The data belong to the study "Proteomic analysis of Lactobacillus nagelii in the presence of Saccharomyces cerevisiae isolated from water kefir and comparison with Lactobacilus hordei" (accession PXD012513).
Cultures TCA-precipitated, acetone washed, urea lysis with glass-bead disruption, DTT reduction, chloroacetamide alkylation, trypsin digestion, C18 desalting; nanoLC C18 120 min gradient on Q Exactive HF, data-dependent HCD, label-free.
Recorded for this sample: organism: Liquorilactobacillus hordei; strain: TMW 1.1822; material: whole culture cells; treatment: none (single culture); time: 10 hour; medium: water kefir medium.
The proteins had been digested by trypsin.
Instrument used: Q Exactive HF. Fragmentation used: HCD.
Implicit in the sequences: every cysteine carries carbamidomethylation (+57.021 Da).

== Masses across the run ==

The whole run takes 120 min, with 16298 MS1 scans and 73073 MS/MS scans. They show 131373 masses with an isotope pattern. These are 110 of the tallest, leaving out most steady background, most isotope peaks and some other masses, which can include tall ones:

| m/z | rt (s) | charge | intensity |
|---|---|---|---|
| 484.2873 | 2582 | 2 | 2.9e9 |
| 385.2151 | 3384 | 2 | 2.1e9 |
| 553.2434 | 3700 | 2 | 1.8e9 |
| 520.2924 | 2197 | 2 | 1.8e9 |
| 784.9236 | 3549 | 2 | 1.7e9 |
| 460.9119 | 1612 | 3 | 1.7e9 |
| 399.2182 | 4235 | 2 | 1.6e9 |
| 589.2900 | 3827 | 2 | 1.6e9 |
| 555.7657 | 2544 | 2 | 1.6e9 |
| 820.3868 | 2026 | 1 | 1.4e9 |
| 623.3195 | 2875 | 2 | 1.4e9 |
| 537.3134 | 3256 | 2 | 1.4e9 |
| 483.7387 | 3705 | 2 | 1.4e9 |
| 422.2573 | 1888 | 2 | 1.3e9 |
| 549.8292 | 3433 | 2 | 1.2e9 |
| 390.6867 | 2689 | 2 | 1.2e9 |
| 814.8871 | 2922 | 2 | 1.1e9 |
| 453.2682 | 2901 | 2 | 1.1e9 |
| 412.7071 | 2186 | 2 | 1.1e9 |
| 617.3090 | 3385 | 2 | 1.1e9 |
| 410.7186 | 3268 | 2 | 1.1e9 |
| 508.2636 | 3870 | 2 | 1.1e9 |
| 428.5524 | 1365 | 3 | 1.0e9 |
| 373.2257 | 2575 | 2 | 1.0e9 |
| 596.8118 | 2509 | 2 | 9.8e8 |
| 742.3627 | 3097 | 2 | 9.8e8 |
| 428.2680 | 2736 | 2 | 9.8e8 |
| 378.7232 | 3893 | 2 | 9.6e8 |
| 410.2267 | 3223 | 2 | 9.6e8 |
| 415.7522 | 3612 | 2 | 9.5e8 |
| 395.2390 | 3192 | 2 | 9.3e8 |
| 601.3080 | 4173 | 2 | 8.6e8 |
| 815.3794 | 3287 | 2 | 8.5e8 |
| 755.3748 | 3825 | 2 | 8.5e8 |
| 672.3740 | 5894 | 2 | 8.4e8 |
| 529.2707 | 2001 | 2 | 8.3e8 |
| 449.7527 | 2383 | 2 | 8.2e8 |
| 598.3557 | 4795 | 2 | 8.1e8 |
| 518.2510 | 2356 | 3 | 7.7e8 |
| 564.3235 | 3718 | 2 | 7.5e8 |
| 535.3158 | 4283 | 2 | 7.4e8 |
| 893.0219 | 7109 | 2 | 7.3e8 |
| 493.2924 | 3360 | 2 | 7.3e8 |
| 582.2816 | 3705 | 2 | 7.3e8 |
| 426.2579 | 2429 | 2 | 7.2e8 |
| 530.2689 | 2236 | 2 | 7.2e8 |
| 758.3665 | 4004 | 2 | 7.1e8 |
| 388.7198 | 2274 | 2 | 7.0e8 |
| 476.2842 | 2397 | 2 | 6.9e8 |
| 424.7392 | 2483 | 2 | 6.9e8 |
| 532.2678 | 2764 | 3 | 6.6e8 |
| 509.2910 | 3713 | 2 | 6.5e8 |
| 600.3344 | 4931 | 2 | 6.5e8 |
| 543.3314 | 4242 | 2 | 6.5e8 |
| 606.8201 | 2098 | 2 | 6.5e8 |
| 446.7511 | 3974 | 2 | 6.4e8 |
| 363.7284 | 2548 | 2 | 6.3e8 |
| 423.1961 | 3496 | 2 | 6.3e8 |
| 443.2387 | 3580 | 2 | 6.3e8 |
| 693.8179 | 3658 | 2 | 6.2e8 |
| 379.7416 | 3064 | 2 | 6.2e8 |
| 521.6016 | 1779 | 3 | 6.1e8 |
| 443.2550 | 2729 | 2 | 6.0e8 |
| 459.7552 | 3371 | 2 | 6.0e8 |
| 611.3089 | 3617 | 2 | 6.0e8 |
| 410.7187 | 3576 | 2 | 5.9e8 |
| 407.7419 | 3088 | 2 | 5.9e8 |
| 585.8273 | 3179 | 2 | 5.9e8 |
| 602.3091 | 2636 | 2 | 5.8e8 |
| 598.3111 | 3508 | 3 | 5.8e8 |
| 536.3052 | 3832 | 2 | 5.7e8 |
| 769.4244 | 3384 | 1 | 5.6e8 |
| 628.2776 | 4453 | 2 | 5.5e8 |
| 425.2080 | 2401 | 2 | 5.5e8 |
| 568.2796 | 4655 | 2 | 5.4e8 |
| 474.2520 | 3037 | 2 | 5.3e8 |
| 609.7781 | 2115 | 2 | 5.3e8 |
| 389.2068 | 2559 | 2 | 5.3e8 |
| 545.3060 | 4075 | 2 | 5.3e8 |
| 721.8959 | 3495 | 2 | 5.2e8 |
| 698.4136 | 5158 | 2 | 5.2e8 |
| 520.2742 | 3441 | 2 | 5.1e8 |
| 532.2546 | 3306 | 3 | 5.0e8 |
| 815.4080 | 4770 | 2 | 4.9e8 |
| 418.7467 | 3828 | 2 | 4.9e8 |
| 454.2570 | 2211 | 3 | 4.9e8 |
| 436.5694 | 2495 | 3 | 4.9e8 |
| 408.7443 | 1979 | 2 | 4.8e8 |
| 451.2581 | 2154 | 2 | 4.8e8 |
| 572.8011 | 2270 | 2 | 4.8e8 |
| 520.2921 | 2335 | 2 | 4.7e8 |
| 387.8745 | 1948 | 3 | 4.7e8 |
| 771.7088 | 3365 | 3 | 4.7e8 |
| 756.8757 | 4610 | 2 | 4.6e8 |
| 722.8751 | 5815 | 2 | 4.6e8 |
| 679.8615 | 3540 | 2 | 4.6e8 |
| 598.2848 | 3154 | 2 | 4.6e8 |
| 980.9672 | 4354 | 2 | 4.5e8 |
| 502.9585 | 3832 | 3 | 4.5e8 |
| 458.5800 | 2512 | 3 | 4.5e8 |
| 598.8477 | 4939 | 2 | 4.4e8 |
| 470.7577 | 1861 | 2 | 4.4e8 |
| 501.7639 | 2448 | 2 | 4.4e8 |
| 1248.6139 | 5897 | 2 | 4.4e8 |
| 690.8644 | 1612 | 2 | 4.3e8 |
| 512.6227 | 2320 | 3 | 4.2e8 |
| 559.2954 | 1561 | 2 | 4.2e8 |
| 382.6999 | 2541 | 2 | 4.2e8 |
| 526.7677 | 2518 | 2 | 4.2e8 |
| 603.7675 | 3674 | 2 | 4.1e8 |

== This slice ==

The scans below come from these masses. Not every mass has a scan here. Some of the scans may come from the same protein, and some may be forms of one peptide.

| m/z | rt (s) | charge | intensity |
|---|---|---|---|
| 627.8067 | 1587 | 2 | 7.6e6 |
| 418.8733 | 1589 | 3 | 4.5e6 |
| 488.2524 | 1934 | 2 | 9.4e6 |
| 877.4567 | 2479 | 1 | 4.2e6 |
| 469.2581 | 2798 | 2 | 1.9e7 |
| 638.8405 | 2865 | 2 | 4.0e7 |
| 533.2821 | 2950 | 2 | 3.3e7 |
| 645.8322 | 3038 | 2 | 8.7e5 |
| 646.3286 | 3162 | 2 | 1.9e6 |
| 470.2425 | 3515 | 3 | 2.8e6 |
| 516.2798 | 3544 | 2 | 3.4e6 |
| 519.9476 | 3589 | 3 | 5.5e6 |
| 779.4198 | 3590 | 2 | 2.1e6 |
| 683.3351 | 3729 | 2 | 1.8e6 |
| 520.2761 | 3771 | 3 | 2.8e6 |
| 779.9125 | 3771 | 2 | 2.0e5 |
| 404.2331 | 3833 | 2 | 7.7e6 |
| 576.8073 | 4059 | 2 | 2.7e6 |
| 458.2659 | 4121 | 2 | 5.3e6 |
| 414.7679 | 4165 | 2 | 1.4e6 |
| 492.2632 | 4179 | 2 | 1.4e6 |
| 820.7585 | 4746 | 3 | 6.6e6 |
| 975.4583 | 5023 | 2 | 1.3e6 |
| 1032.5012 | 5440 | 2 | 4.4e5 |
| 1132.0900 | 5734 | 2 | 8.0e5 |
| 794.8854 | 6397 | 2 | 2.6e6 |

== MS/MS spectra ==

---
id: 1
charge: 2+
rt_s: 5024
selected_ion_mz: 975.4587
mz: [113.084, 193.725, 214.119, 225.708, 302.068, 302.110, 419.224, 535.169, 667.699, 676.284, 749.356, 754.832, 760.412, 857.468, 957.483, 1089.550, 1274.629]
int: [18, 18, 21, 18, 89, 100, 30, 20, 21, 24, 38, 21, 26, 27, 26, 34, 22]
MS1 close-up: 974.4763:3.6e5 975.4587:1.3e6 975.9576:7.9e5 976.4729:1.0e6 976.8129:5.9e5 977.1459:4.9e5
Fragment matches: y7 = 676.284, b6 = 760.412, b9 = 1089.550, b11 = 1274.629
Suggested sequence: FKNIEQSLENAGGEEDGI
Chance of being right: 60%
Other possibilities: none

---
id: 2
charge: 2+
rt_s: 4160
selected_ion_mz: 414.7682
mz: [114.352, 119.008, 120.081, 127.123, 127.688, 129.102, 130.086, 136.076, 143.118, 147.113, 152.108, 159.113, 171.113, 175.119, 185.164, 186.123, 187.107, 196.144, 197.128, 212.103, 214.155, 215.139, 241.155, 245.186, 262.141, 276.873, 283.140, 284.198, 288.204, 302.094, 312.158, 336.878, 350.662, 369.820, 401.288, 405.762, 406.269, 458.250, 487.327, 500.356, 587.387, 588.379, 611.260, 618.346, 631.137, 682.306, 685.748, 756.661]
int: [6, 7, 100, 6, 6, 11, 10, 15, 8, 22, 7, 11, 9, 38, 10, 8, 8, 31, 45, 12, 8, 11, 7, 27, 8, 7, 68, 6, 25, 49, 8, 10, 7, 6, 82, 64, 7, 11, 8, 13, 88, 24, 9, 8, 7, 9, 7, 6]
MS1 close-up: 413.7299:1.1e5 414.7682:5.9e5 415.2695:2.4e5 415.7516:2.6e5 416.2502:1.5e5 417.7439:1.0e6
Fragment matches: y1 = 175.119, y2 = 288.204, y3 = 401.288, y4 = 500.356, y5 = 587.387, b3-NH3 = 312.158, a2 = 214.155, prec-H2O++ = 405.762
Suggested sequence: QLSVLLR
Chance of being right: 90%
Other possibilities: none

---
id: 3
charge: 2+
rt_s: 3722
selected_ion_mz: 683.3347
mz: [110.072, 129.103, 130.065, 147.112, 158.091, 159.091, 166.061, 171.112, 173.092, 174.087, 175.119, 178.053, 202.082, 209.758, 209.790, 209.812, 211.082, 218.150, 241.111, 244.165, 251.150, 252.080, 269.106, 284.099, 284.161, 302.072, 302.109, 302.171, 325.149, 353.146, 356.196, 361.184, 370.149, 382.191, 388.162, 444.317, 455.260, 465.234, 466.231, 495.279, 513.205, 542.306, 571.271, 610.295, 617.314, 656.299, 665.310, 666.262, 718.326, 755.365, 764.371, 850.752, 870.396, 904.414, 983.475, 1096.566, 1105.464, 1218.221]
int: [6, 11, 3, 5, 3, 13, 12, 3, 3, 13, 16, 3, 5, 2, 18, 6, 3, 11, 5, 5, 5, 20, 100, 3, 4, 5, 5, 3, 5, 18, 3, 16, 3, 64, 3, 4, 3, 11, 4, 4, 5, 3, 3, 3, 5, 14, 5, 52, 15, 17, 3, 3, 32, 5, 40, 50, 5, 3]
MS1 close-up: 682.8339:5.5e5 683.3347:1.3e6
Fragment matches: y1 = 175.119, y6 = 656.299, y7 = 755.365, y8 = 870.396, y9 = 983.475, y10 = 1096.566, y11++ = 617.314, b2 = 269.106, b3 = 382.191, b4 = 495.279, b5 = 610.295, y1-NH3 = 158.091, a2 = 241.111, internal-HL = 251.150, imm(H) = 110.072
Suggested sequence: MHLIDVSGSYSR with an M+1 precursor
Chance of being right: 99%
Other possibilities: none

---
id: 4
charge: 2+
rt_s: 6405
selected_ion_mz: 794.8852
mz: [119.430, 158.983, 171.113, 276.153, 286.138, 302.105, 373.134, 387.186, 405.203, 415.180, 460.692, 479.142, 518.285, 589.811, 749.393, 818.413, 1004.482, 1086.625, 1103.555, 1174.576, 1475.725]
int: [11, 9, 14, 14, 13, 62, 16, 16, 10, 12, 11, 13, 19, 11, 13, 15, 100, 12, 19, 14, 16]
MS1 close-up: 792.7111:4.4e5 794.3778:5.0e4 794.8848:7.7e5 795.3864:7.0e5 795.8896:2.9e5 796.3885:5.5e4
Fragment matches: y2 = 276.153, y3 = 405.203, y4 = 518.285, y6 = 818.413, y7 = 1004.482, y8 = 1103.555, y9 = 1174.576, b2 = 171.113, b4 = 415.180, y3-H2O = 387.186, internal-DAV = 286.138, internal-GEDA = 373.134
Suggested sequence: IGEDAVWNWIEEK
Chance of being right: 99%
Other possibilities: none

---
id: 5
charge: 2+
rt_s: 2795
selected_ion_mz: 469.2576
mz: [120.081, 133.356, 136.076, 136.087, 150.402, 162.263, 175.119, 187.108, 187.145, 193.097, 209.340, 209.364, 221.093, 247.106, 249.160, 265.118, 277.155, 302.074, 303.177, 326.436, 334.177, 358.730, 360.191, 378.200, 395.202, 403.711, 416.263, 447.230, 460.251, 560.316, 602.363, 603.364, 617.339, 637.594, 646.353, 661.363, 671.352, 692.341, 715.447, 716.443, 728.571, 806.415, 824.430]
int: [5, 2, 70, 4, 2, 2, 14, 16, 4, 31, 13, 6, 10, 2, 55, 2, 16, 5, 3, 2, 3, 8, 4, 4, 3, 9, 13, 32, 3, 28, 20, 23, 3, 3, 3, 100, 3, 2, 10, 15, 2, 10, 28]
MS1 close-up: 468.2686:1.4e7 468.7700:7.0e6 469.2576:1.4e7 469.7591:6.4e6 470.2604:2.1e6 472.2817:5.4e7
Fragment matches: y1 = 175.119, y4 = 447.230, y5 = 560.316, y6 = 661.363, y7 = 824.430, b2 = 277.155, b3 = 378.200, y7-H2O = 806.415, y7-H2O++ = 403.711, b3-H2O = 360.191, a2 = 249.160, prec-H2O++ = 460.251, internal-YT-H2O = 247.106, internal-YT = 265.118, imm(Y) = 136.076
Suggested sequence: IYTLGNTR
Chance of being right: 99%
Other possibilities: none

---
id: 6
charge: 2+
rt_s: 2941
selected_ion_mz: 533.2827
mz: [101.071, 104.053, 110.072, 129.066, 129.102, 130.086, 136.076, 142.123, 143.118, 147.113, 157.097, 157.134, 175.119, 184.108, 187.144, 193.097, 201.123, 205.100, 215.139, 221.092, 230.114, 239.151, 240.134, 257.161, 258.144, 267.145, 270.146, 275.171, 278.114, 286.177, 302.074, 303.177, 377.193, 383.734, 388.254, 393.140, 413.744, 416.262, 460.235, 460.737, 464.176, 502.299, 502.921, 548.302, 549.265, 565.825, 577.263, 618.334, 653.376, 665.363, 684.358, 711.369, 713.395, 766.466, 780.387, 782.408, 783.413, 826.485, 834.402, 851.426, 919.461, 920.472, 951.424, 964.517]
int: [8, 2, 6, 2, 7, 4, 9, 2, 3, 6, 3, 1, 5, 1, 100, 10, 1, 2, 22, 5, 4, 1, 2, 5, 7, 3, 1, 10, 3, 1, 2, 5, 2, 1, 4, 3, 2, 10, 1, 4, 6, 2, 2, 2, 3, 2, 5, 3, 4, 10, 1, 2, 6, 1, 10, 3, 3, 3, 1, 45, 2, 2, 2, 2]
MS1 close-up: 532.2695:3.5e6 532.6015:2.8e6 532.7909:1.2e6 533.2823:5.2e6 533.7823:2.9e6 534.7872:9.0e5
Fragment matches: y1 = 147.113, b6 = 618.334, b9 = 919.461, y1-H2O = 129.102, y1-NH3 = 130.086, b3-H2O = 267.145, a3 = 257.161, imm(Y) = 136.076, b9 iso1 = 920.472
Suggested sequence: NIGAYVDVSK
Chance of being right: 45%
Other possibilities: none
Another precursor seems to contribute: AGTMTTIHAYTATQK (3+, m/z 532.27): b2 = 129.066, b3 = 230.114, y2 = 275.171, y5 = 548.302, y6 = 711.369, y7 = 782.408

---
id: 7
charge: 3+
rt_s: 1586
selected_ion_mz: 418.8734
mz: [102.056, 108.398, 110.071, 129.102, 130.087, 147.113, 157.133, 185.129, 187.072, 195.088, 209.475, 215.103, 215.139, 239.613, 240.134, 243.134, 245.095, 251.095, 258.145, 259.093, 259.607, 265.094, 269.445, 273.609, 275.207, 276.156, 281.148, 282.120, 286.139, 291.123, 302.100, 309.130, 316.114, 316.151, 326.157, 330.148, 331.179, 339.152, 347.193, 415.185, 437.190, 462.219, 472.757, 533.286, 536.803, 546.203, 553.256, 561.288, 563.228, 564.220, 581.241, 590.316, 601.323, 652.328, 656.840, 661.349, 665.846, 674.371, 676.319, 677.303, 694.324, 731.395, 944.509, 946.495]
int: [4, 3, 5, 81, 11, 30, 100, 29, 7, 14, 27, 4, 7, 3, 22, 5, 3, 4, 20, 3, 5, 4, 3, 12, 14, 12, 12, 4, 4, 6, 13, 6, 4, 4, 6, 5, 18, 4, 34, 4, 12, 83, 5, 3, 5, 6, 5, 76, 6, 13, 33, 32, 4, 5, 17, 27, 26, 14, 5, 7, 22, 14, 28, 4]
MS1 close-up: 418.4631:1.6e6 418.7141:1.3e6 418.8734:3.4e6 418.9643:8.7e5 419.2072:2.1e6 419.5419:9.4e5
Fragment matches: y1 = 147.113, y2 = 276.156, y3 = 347.193, y4 = 462.219, y5 = 561.288, y5++ = 281.148, y6 = 674.371, y7 = 731.395, b2 = 195.088, b3 = 309.130, b4 = 437.190, b6 = 581.241, b6++ = 291.123, b7 = 694.324, y1-H2O = 129.102, y1-NH3 = 130.087, y2-H2O = 258.145, b6-H2O = 563.228, b6-NH3 = 564.220, b6-H2O++ = 282.120, b7-H2O = 676.319, b7-NH3 = 677.303, b7-NH3++ = 339.152, internal-DA = 187.072, internal-VD = 215.103, internal-VDA = 286.139, internal-DAE = 316.114, internal-VDAE = 415.185, imm(E) = 102.056, imm(H) = 110.071
Suggested sequence: GHNQSGLVDAEK
Chance of being right: 99%
Other possibilities: none

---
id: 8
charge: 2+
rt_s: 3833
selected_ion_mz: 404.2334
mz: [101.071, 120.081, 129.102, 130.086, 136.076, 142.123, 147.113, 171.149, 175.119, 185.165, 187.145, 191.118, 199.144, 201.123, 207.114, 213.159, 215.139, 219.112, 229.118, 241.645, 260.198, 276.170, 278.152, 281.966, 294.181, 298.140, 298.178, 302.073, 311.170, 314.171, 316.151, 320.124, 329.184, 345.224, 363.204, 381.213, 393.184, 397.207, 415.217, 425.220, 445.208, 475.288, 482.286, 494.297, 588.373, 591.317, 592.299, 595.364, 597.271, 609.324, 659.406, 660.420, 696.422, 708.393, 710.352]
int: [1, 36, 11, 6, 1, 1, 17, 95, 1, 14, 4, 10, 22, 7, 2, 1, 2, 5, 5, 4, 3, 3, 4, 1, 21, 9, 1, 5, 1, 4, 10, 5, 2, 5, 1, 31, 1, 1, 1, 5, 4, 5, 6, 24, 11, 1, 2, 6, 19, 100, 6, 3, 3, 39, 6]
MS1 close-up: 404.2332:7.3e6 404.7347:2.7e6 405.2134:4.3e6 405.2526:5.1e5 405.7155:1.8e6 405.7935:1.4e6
Fragment matches: y1 = 147.113, y2 = 294.181, y3 = 381.213, y4 = 494.297, y5 = 609.324, y6 = 708.393, b2 = 199.144, b3 = 314.171, y1-H2O = 129.102, y1-NH3 = 130.086, y2-H2O = 276.170, y3-H2O = 363.204, y5-H2O = 591.317, y5-NH3 = 592.299, a2 = 171.149, internal-IS = 201.123, internal-DI = 229.118, internal-DIS-H2O = 298.140, internal-DIS = 316.151, internal-VDIS = 415.217, imm(F) = 120.081
Suggested sequence: VVDISFK
Chance of being right: 99%
Other possibilities: none

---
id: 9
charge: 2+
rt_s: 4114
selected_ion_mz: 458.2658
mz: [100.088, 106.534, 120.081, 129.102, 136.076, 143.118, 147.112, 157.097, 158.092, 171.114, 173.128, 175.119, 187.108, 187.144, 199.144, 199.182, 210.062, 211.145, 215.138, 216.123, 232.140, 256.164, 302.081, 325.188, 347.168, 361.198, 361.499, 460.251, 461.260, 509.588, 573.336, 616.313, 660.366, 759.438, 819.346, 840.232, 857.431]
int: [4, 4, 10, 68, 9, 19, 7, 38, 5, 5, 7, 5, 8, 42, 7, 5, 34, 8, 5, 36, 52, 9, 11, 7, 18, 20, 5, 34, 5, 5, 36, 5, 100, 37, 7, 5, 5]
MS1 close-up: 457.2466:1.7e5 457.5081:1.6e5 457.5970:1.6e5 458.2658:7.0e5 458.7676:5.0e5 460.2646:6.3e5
Fragment matches: y1 = 175.119, y2 = 232.140, y3 = 347.168, y4 = 460.251, y5 = 573.336, y6 = 660.366, y7 = 759.438, b2 = 157.097, b3 = 256.164, y1-NH3 = 158.092, b4-H2O = 325.188, a2 = 129.102, internal-VS = 187.108, internal-VV = 199.144
Suggested sequence: GVVSLIDGR
Chance of being right: 99%
Other possibilities: none

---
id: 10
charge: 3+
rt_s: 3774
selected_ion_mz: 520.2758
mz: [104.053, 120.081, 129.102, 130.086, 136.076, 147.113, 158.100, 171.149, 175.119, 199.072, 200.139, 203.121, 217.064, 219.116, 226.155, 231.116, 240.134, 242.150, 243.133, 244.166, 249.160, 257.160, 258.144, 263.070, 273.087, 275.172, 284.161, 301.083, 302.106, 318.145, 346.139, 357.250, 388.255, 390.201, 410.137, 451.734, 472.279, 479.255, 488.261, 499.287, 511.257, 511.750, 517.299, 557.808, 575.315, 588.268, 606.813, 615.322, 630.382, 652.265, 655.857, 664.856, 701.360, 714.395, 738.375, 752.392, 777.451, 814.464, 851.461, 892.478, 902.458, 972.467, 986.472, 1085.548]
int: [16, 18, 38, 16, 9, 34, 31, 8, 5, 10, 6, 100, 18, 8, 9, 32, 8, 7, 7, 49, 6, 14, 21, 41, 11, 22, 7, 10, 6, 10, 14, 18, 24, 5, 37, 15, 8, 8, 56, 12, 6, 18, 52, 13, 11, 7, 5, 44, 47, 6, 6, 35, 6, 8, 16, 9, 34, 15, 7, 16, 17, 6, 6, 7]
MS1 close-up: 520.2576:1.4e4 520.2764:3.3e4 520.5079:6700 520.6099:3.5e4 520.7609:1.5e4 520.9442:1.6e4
Fragment matches: y1 = 147.113, y2 = 244.166, y3 = 357.250, y4 = 472.279, y7 = 814.464, y10++ = 557.808, y11++ = 615.322, y12++ = 664.856, y13++ = 714.395, b2 = 231.116, y1-H2O = 129.102, y1-NH3 = 130.086, y2-H2O = 226.155, y11-NH3++ = 606.813, y12-H2O++ = 655.857, a2 = 203.121, imm(M) = 104.053
Suggested sequence: MVVN(deam)GDKTQIDLPK
Chance of being right: 99%
Other possibilities: none

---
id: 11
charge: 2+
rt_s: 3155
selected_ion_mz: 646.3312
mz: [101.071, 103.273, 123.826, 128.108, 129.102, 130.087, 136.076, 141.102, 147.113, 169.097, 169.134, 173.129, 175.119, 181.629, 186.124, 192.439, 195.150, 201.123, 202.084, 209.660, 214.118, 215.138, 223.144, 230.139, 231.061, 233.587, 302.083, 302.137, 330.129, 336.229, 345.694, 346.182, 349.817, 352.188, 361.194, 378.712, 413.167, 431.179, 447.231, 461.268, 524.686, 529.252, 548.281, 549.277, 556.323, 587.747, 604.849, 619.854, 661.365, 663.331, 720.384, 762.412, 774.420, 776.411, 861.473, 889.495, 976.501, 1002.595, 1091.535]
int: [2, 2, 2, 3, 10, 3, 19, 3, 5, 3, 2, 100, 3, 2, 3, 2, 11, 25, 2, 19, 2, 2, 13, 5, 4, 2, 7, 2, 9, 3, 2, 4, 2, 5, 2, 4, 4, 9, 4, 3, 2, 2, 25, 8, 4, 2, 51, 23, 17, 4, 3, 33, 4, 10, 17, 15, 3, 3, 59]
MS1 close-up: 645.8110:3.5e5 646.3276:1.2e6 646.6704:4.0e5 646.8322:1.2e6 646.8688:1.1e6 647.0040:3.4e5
Fragment matches: y1 = 175.119, y3 = 346.182, y4 = 447.231, y5 = 548.281, y6 = 661.365, y7 = 762.412, y8 = 861.473, y9 = 976.501, y10 = 1091.535, b2 = 201.123, b4 = 431.179, b4-H2O = 413.167, a2 = 173.129, internal-TI = 215.138, internal-N(deam)D = 231.061, internal-N(deam)DV = 330.129
Suggested sequence: SIN(deam)DVTITTGNR
Chance of being right: 90%
Other possibilities: none

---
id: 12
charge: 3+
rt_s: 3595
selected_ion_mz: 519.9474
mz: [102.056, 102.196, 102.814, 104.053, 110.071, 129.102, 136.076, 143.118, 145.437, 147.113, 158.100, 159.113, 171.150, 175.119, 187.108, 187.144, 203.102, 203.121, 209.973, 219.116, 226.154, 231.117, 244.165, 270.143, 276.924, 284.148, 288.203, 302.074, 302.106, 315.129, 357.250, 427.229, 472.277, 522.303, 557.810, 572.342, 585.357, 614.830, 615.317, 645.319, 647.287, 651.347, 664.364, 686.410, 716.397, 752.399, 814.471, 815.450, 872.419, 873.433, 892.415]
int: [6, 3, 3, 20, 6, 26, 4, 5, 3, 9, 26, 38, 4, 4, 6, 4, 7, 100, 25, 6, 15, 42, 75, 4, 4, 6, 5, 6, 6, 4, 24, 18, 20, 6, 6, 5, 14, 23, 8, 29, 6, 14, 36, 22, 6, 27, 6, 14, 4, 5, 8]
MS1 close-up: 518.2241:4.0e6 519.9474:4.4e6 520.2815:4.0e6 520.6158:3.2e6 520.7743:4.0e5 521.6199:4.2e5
Compared with scan 10, the neutral mass is about 0.99 Da lighter. Recurring here: scan 10's b2, y1, y2, y3, y4, y7 and y10++. Shifted by that mass, divided by the ion's charge: that scan's y11++ to 614.830, y12++ to 664.364.
Fragment matches: y1 = 147.113, y2 = 244.165, y3 = 357.250, y4 = 472.277, y5 = 585.357, y7 = 814.471, y10++ = 557.810, y11++ = 614.830, y12++ = 664.364, b2 = 231.117, y1-H2O = 129.102, y2-H2O = 226.154, a2 = 203.121, imm(M) = 104.053
Suggested sequence: MVVNGDKTQIDLPK
Chance of being right: 98%
Other possibilities: none

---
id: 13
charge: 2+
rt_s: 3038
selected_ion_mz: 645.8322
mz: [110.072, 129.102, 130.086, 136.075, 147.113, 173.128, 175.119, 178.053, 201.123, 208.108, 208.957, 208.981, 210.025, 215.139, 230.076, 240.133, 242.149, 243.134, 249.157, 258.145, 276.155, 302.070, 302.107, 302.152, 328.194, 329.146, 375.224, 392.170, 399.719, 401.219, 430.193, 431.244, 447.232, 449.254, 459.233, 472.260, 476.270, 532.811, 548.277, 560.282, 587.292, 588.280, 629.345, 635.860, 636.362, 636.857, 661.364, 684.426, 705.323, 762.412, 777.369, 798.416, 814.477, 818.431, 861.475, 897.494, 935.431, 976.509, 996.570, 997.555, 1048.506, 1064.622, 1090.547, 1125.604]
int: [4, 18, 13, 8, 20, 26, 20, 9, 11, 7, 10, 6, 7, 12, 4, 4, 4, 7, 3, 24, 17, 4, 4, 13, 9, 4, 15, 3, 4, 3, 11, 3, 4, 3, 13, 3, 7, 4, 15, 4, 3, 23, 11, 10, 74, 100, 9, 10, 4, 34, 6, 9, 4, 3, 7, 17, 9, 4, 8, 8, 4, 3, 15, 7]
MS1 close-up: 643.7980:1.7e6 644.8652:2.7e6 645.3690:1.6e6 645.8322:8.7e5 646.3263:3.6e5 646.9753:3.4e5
Against scan 11, this peptide measures about 1.00 Da lighter. The peaks in common include scan 11's b2, y1, y4, y5, y6, y7, y8 and y9. Moved by the same mass: scan 11's y10 to 1090.547.
Fragment matches: y1 = 175.119, y4 = 447.232, y5 = 548.277, y6 = 661.364, y7 = 762.412, y8 = 861.475, y8++ = 431.244, y9 = 976.509, y10 = 1090.547, b2 = 201.123, b4 = 430.193, a2 = 173.128, internal-NDV = 329.146
Suggested sequence: SINDVTITTGNR
Chance of being right: 90%
Other possibilities: none

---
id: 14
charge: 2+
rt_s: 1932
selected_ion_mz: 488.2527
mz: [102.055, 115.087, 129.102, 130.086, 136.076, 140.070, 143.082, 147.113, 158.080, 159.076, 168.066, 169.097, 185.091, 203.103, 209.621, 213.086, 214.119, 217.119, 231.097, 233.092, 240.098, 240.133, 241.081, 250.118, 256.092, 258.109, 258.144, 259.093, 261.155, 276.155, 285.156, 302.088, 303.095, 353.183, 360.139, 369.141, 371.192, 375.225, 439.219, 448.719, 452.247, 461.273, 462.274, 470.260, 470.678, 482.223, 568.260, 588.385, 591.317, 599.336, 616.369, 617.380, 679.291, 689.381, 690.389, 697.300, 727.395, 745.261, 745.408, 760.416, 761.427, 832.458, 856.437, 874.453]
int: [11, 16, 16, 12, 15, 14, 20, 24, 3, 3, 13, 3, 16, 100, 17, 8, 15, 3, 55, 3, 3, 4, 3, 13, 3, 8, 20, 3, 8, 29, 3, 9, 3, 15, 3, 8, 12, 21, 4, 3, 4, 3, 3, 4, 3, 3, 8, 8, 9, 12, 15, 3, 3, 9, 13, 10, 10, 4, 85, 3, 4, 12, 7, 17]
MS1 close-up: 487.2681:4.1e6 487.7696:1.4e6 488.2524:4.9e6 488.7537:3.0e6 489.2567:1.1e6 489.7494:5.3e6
Fragment matches: y1 = 147.113, y2 = 276.155, y3 = 375.225, y5 = 616.369, y6 = 745.408, y7 = 874.453, b2 = 231.097, b3 = 360.139, y1-H2O = 129.102, y1-NH3 = 130.086, y2-H2O = 258.144, y5-NH3 = 599.336, y6-H2O = 727.395, y7-H2O = 856.437, b2-H2O = 213.086, a2 = 203.103, internal-EQ-H2O = 240.098, internal-EE-H2O = 241.081, internal-EQ = 258.109, internal-EE = 259.093, internal-EQL-H2O = 353.183, internal-EQL = 371.192, internal-EQLV = 470.260, imm(E) = 102.055
Suggested sequence: TEEQLVEK
Chance of being right: 99%
Other possibilities: none

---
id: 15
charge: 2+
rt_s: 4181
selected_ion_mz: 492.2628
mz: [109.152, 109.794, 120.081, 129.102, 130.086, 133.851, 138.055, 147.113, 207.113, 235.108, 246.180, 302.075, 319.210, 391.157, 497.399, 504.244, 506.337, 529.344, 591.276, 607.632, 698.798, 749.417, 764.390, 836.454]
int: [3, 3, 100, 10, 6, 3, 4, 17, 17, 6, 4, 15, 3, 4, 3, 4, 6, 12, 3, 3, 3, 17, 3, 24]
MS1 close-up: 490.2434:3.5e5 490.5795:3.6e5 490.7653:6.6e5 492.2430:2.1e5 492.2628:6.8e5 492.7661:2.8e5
Fragment matches: y1 = 147.113, y2 = 246.180, y4 = 506.337, y6 = 749.417, y7 = 836.454, b2 = 235.108, y1-H2O = 129.102, y1-NH3 = 130.086, a2 = 207.113, internal-NEFL = 504.244, imm(F) = 120.081
Suggested sequence: FSNEFLVK
Chance of being right: 99%
Other possibilities: none

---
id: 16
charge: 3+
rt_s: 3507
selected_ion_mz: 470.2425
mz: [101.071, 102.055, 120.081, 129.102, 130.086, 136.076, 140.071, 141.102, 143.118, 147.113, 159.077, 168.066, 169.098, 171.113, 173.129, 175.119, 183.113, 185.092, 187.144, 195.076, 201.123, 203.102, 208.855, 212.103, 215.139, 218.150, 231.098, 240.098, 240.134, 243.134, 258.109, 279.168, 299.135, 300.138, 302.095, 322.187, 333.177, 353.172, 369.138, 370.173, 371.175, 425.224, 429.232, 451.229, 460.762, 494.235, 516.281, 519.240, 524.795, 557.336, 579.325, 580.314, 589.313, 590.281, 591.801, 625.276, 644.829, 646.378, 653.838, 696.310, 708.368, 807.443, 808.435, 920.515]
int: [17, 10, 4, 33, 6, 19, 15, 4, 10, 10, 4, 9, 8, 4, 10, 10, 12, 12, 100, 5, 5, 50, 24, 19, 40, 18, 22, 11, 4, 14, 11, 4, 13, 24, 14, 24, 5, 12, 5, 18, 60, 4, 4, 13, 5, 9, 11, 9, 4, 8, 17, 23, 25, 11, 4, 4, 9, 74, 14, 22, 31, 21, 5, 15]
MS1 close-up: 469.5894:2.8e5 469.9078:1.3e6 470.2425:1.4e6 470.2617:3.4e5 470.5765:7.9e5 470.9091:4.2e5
Fragment matches: y1 = 175.119, y2 = 322.187, y3 = 451.229, y4 = 579.325, y5 = 708.368, y6 = 807.443, y7 = 920.515, y7++ = 460.762, y8++ = 524.795, y9++ = 589.313, y10++ = 653.838, b2 = 231.098, y8-NH3++ = 516.281, y9-H2O++ = 580.314, y10-H2O++ = 644.829, a2 = 203.102, imm(Q) = 101.071, imm(E) = 102.055, imm(F) = 120.081
Suggested sequence: TEEQLVEKEFR with an M+1 precursor
Chance of being right: 99%
Other possibilities: none

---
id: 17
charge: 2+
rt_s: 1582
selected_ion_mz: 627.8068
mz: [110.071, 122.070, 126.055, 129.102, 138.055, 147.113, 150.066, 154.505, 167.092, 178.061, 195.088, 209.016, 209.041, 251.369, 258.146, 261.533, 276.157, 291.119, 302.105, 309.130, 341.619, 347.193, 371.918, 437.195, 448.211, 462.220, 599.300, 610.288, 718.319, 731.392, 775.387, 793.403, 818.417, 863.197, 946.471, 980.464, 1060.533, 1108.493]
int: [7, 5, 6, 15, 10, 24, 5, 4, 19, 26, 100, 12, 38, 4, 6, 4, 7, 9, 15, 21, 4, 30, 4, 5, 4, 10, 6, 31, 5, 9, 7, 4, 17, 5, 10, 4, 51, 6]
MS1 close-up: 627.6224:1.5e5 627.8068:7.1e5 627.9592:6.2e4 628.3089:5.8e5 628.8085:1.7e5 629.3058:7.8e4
The same neutral mass as scan 7, at another charge and at about the same time. Shared peaks include scan 7's b2, b3, b4, y1, y2, y3, y4 and y7.
Fragment matches: y1 = 147.113, y2 = 276.157, y3 = 347.193, y4 = 462.220, y7 = 731.392, y8 = 818.417, y9 = 946.471, y10 = 1060.533, y11++ = 599.300, b2 = 195.088, b3 = 309.130, b4 = 437.195, b8 = 793.403, b11 = 1108.493, y1-H2O = 129.102, y2-H2O = 258.146, b3-H2O = 291.119, b8-H2O = 775.387, a2 = 167.092, imm(H) = 110.071
Suggested sequence: GHNQSGLVDAEK
Chance of being right: 99%
Other possibilities: none

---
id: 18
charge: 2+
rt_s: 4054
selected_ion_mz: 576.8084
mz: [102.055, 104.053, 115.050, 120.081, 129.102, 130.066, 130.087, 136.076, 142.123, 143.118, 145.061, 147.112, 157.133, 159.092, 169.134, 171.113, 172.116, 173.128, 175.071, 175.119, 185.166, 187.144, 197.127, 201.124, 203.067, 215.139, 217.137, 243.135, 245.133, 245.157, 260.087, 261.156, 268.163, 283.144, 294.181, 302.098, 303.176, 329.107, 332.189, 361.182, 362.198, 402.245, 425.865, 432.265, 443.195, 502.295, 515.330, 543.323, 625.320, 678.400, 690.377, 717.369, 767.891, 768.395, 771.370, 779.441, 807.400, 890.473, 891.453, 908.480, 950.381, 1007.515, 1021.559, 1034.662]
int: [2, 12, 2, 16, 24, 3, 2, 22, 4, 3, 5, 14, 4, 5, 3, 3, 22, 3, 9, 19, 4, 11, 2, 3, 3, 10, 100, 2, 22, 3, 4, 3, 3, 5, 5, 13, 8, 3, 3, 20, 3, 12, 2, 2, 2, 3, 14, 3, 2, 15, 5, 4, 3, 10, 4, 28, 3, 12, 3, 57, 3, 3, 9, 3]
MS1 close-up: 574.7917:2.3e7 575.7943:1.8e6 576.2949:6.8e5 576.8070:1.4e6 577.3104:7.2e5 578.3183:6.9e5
Fragment matches: y1 = 175.119, y2 = 303.176, y3 = 402.245, y4 = 515.330, y5 = 678.400, y6 = 779.441, y7 = 908.480, y8 = 1021.559, b2 = 245.133, y7-H2O = 890.473, y7-NH3 = 891.453, a2 = 217.137, internal-IE-CO = 215.139, internal-IE = 243.135, imm(E) = 102.055, imm(M) = 104.053, imm(Y) = 136.076
Suggested sequence: MIETYLVQR
Chance of being right: 99%
Other possibilities: none

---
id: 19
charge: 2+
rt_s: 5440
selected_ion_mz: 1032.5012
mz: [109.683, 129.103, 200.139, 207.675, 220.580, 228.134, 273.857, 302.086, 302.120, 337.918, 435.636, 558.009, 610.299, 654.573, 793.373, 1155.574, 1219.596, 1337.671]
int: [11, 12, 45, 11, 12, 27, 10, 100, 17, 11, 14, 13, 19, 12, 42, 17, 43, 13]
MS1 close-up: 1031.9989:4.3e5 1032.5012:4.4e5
Fragment matches: -
Suggested sequence: no confident match

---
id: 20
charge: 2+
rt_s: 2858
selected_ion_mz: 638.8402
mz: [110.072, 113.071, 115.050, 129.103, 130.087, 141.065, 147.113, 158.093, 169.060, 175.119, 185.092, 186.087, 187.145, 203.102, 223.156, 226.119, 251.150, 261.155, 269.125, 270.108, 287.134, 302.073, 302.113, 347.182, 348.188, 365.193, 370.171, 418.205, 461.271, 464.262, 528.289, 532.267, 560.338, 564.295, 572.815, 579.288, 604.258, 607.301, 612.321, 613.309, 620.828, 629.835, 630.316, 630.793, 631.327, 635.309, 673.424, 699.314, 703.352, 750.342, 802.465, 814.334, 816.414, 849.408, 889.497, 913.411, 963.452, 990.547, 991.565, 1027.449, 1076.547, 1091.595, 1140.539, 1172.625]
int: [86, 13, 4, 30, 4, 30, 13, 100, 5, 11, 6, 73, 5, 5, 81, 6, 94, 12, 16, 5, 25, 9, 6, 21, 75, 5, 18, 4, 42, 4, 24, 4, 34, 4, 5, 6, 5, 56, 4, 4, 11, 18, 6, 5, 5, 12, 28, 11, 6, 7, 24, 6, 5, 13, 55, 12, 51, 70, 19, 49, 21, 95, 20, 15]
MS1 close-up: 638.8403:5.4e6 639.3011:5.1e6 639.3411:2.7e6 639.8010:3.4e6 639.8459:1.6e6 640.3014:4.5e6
Fragment matches: y1 = 147.113, y2 = 261.155, y3 = 348.188, y4 = 461.271, y5 = 560.338, y6 = 673.424, y7 = 802.465, y8 = 889.497, y9 = 990.547, y10 = 1091.595, b2 = 186.087, b3 = 287.134, b6 = 604.258, b8 = 816.414, y1-H2O = 129.103, y1-NH3 = 130.087, y11-H2O++ = 572.815, b2-NH3 = 169.060, b3-H2O = 269.125, b3-NH3 = 270.108, b4-H2O = 370.171, a2 = 158.093, prec-H2O++ = 629.835, internal-TT-H2O = 185.092, internal-TT = 203.102
Suggested sequence: NATTSEIVISNK
Chance of being right: 99%
Other possibilities: none
Another precursor seems to contribute: HLNVDM(ox)ETFR (2+, m/z 639.30): y1 = 175.119, b2 = 251.150, b3 = 365.193, b4 = 464.262, b5 = 579.288, y5 = 699.314, y6 = 814.334, y7 = 913.411, y8 = 1027.449, y9 = 1140.539

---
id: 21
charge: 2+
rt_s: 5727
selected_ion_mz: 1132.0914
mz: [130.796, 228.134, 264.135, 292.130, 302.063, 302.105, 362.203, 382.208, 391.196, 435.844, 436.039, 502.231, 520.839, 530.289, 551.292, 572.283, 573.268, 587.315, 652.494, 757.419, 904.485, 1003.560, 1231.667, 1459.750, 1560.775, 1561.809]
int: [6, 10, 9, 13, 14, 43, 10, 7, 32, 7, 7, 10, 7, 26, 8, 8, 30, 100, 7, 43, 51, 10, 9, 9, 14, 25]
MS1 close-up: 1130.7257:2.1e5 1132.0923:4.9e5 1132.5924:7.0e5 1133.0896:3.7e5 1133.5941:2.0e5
Fragment matches: y4 = 362.203, y6 = 530.289, y7 = 587.315, y9 = 757.419, y10 = 904.485, y11 = 1003.560, y13 = 1231.667, y15 = 1459.750, y16 = 1560.775, b2 = 292.130, b3 = 391.196, b4-NH3 = 502.231, b5-H2O = 572.283, b5-NH3 = 573.268, a2 = 264.135, internal-VQ = 228.134
Suggested sequence: QYVQAITNNDLVFGIGPAGTGK
Chance of being right: 99%
Other possibilities: none

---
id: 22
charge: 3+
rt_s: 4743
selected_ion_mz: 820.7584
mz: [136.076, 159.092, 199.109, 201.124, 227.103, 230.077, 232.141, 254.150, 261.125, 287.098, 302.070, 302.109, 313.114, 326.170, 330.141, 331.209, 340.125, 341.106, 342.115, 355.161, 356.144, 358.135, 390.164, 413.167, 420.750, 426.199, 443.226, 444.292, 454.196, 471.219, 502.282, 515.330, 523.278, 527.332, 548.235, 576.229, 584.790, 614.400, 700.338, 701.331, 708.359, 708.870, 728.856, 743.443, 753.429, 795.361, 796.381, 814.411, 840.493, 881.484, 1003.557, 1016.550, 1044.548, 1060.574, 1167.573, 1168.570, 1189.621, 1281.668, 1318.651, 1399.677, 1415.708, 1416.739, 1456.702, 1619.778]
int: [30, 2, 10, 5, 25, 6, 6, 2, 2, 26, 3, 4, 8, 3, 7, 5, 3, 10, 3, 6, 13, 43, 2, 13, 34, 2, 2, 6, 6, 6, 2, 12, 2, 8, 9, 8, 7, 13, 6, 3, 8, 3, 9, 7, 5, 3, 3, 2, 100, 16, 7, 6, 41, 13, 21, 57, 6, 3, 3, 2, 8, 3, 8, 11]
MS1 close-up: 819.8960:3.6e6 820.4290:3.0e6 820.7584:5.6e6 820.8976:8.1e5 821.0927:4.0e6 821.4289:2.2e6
Fragment matches: y2 = 232.141, y3 = 331.209, y4 = 444.292, y5 = 515.330, y6 = 614.400, y7 = 743.443, y8 = 840.493, y8++ = 420.750, y9 = 1003.557, y9++ = 502.282, y10 = 1060.574, y11 = 1189.621, y12 = 1318.651, y13 = 1415.708, y13++ = 708.359, b2 = 201.124, b5 = 527.332, b7 = 753.429, b8 = 881.484, b9 = 1044.548, b12 = 1399.677, b12++ = 700.338, b13 = 1456.702, b13++ = 728.856, b14 = 1619.778, b3-H2O = 254.150, a9 = 1016.550, prec-H2O+++ = 814.411, internal-PE-CO = 199.109, internal-PE = 227.103, internal-YP = 261.125, internal-PEV = 326.170, internal-PEQ = 355.161, internal-PEE = 356.144, internal-YPE = 390.164, internal-PEEG = 413.167, internal-PEEGY = 576.229, imm(Y) = 136.076
Suggested sequence: ISAVRPEQYPEEGYPEVALVGR with an M+1 precursor
Chance of being right: 99%
Other possibilities: none

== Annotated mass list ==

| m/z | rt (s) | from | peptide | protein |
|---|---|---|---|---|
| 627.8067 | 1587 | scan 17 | GHNQSGLVDAEK | PhoH-like protein (A0A3S6QPL9) |
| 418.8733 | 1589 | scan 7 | GHNQSGLVDAEK | PhoH-like protein (A0A3S6QPL9) |
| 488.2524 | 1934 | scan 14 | TEEQLVEK | PhoH-like protein (A0A3S6QPL9) |
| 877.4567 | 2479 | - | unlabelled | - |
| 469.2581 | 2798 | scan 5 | IYTLGNTR | DUF1827 domain-containing protein (A0A3Q8CT89) |
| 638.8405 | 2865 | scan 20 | NATTSEIVISNK | DUF1827 domain-containing protein (A0A3Q8CT89) |
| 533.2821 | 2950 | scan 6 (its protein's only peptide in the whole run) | NIGAYVDVSK (only a guess) | AFG1, if the peptide is right (rests on one peptide) |
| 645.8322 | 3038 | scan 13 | SINDVTITTGNR | DUF1827 domain-containing protein (A0A3Q8CT89) |
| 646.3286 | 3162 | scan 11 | SIN(deam)DVTITTGNR | DUF1827 domain-containing protein (A0A3Q8CT89) |
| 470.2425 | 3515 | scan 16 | TEEQLVEKEFR with an M+1 precursor | PhoH-like protein (A0A3S6QPL9) |
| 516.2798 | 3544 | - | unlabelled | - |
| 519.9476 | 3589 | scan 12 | MVVNGDKTQIDLPK | PhoH-like protein (A0A3S6QPL9) |
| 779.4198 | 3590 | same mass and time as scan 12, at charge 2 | MVVNGDKTQIDLPK | PhoH-like protein (A0A3S6QPL9) |
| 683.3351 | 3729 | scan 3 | MHLIDVSGSYSR with an M+1 precursor | DUF1827 domain-containing protein (A0A3Q8CT89) |
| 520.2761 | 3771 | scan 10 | MVVN(deam)GDKTQIDLPK | PhoH-like protein (A0A3S6QPL9) |
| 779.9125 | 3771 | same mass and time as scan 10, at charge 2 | MVVN(deam)GDKTQIDLPK | PhoH-like protein (A0A3S6QPL9) |
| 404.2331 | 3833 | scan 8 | VVDISFK | DUF1827 domain-containing protein (A0A3Q8CT89) |
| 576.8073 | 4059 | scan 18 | MIETYLVQR | engB |
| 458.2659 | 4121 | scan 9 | GVVSLIDGR | engB |
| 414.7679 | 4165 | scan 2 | QLSVLLR | HTH tetR-type domain-containing protein (A0A3Q8CA31) |
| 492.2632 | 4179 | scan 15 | FSNEFLVK | HTH tetR-type domain-containing protein (A0A3Q8CA31) |
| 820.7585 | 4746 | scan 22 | ISAVRPEQYPEEGYPEVALVGR with an M+1 precursor | engB |
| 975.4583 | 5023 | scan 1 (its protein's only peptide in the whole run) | FKNIEQSLENAGGEEDGI (uncertain) | PTS sucrose transporter subunit IIBC (A0A3Q8CLN1), if the peptide is right (rests on one peptide) |
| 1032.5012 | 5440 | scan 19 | unlabelled | - |
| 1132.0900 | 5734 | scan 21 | QYVQAITNNDLVFGIGPAGTGK | PhoH-like protein (A0A3S6QPL9) |
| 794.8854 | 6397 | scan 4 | IGEDAVWNWIEEK | engB |

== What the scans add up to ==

- Scans 2 and 15: 2 peptides of HTH tetR-type domain-containing protein (BSQ49_09600, A0A3Q8CA31, Liquorilactobacillus hordei). These scans cover residues 104-110 and 143-150 of its 191 residues.
- Scans 3, 5, 8, 11, 13 and 20: 5 peptides of DUF1827 domain-containing protein (BSQ49_08765, A0A3Q8CT89, Liquorilactobacillus hordei). These scans cover residues 1-12, 28-35, 41-52 and 72-90 of its 91 residues.
- Scans 4, 9, 18 and 22: 4 peptides of Probable GTP-binding protein EngB (engB, A0A3Q8CDL6, Liquorilactobacillus hordei). These scans cover residues 10-31, 95-103, 108-116 and 180-192 of its 195 residues.
- Scans 7, 10, 12, 14, 16, 17 and 21: 5 peptides of PhoH-like protein (BSQ49_06540, A0A3S6QPL9, Liquorilactobacillus hordei). These scans cover residues 2-12, 123-144 and 261-286 of its 325 residues.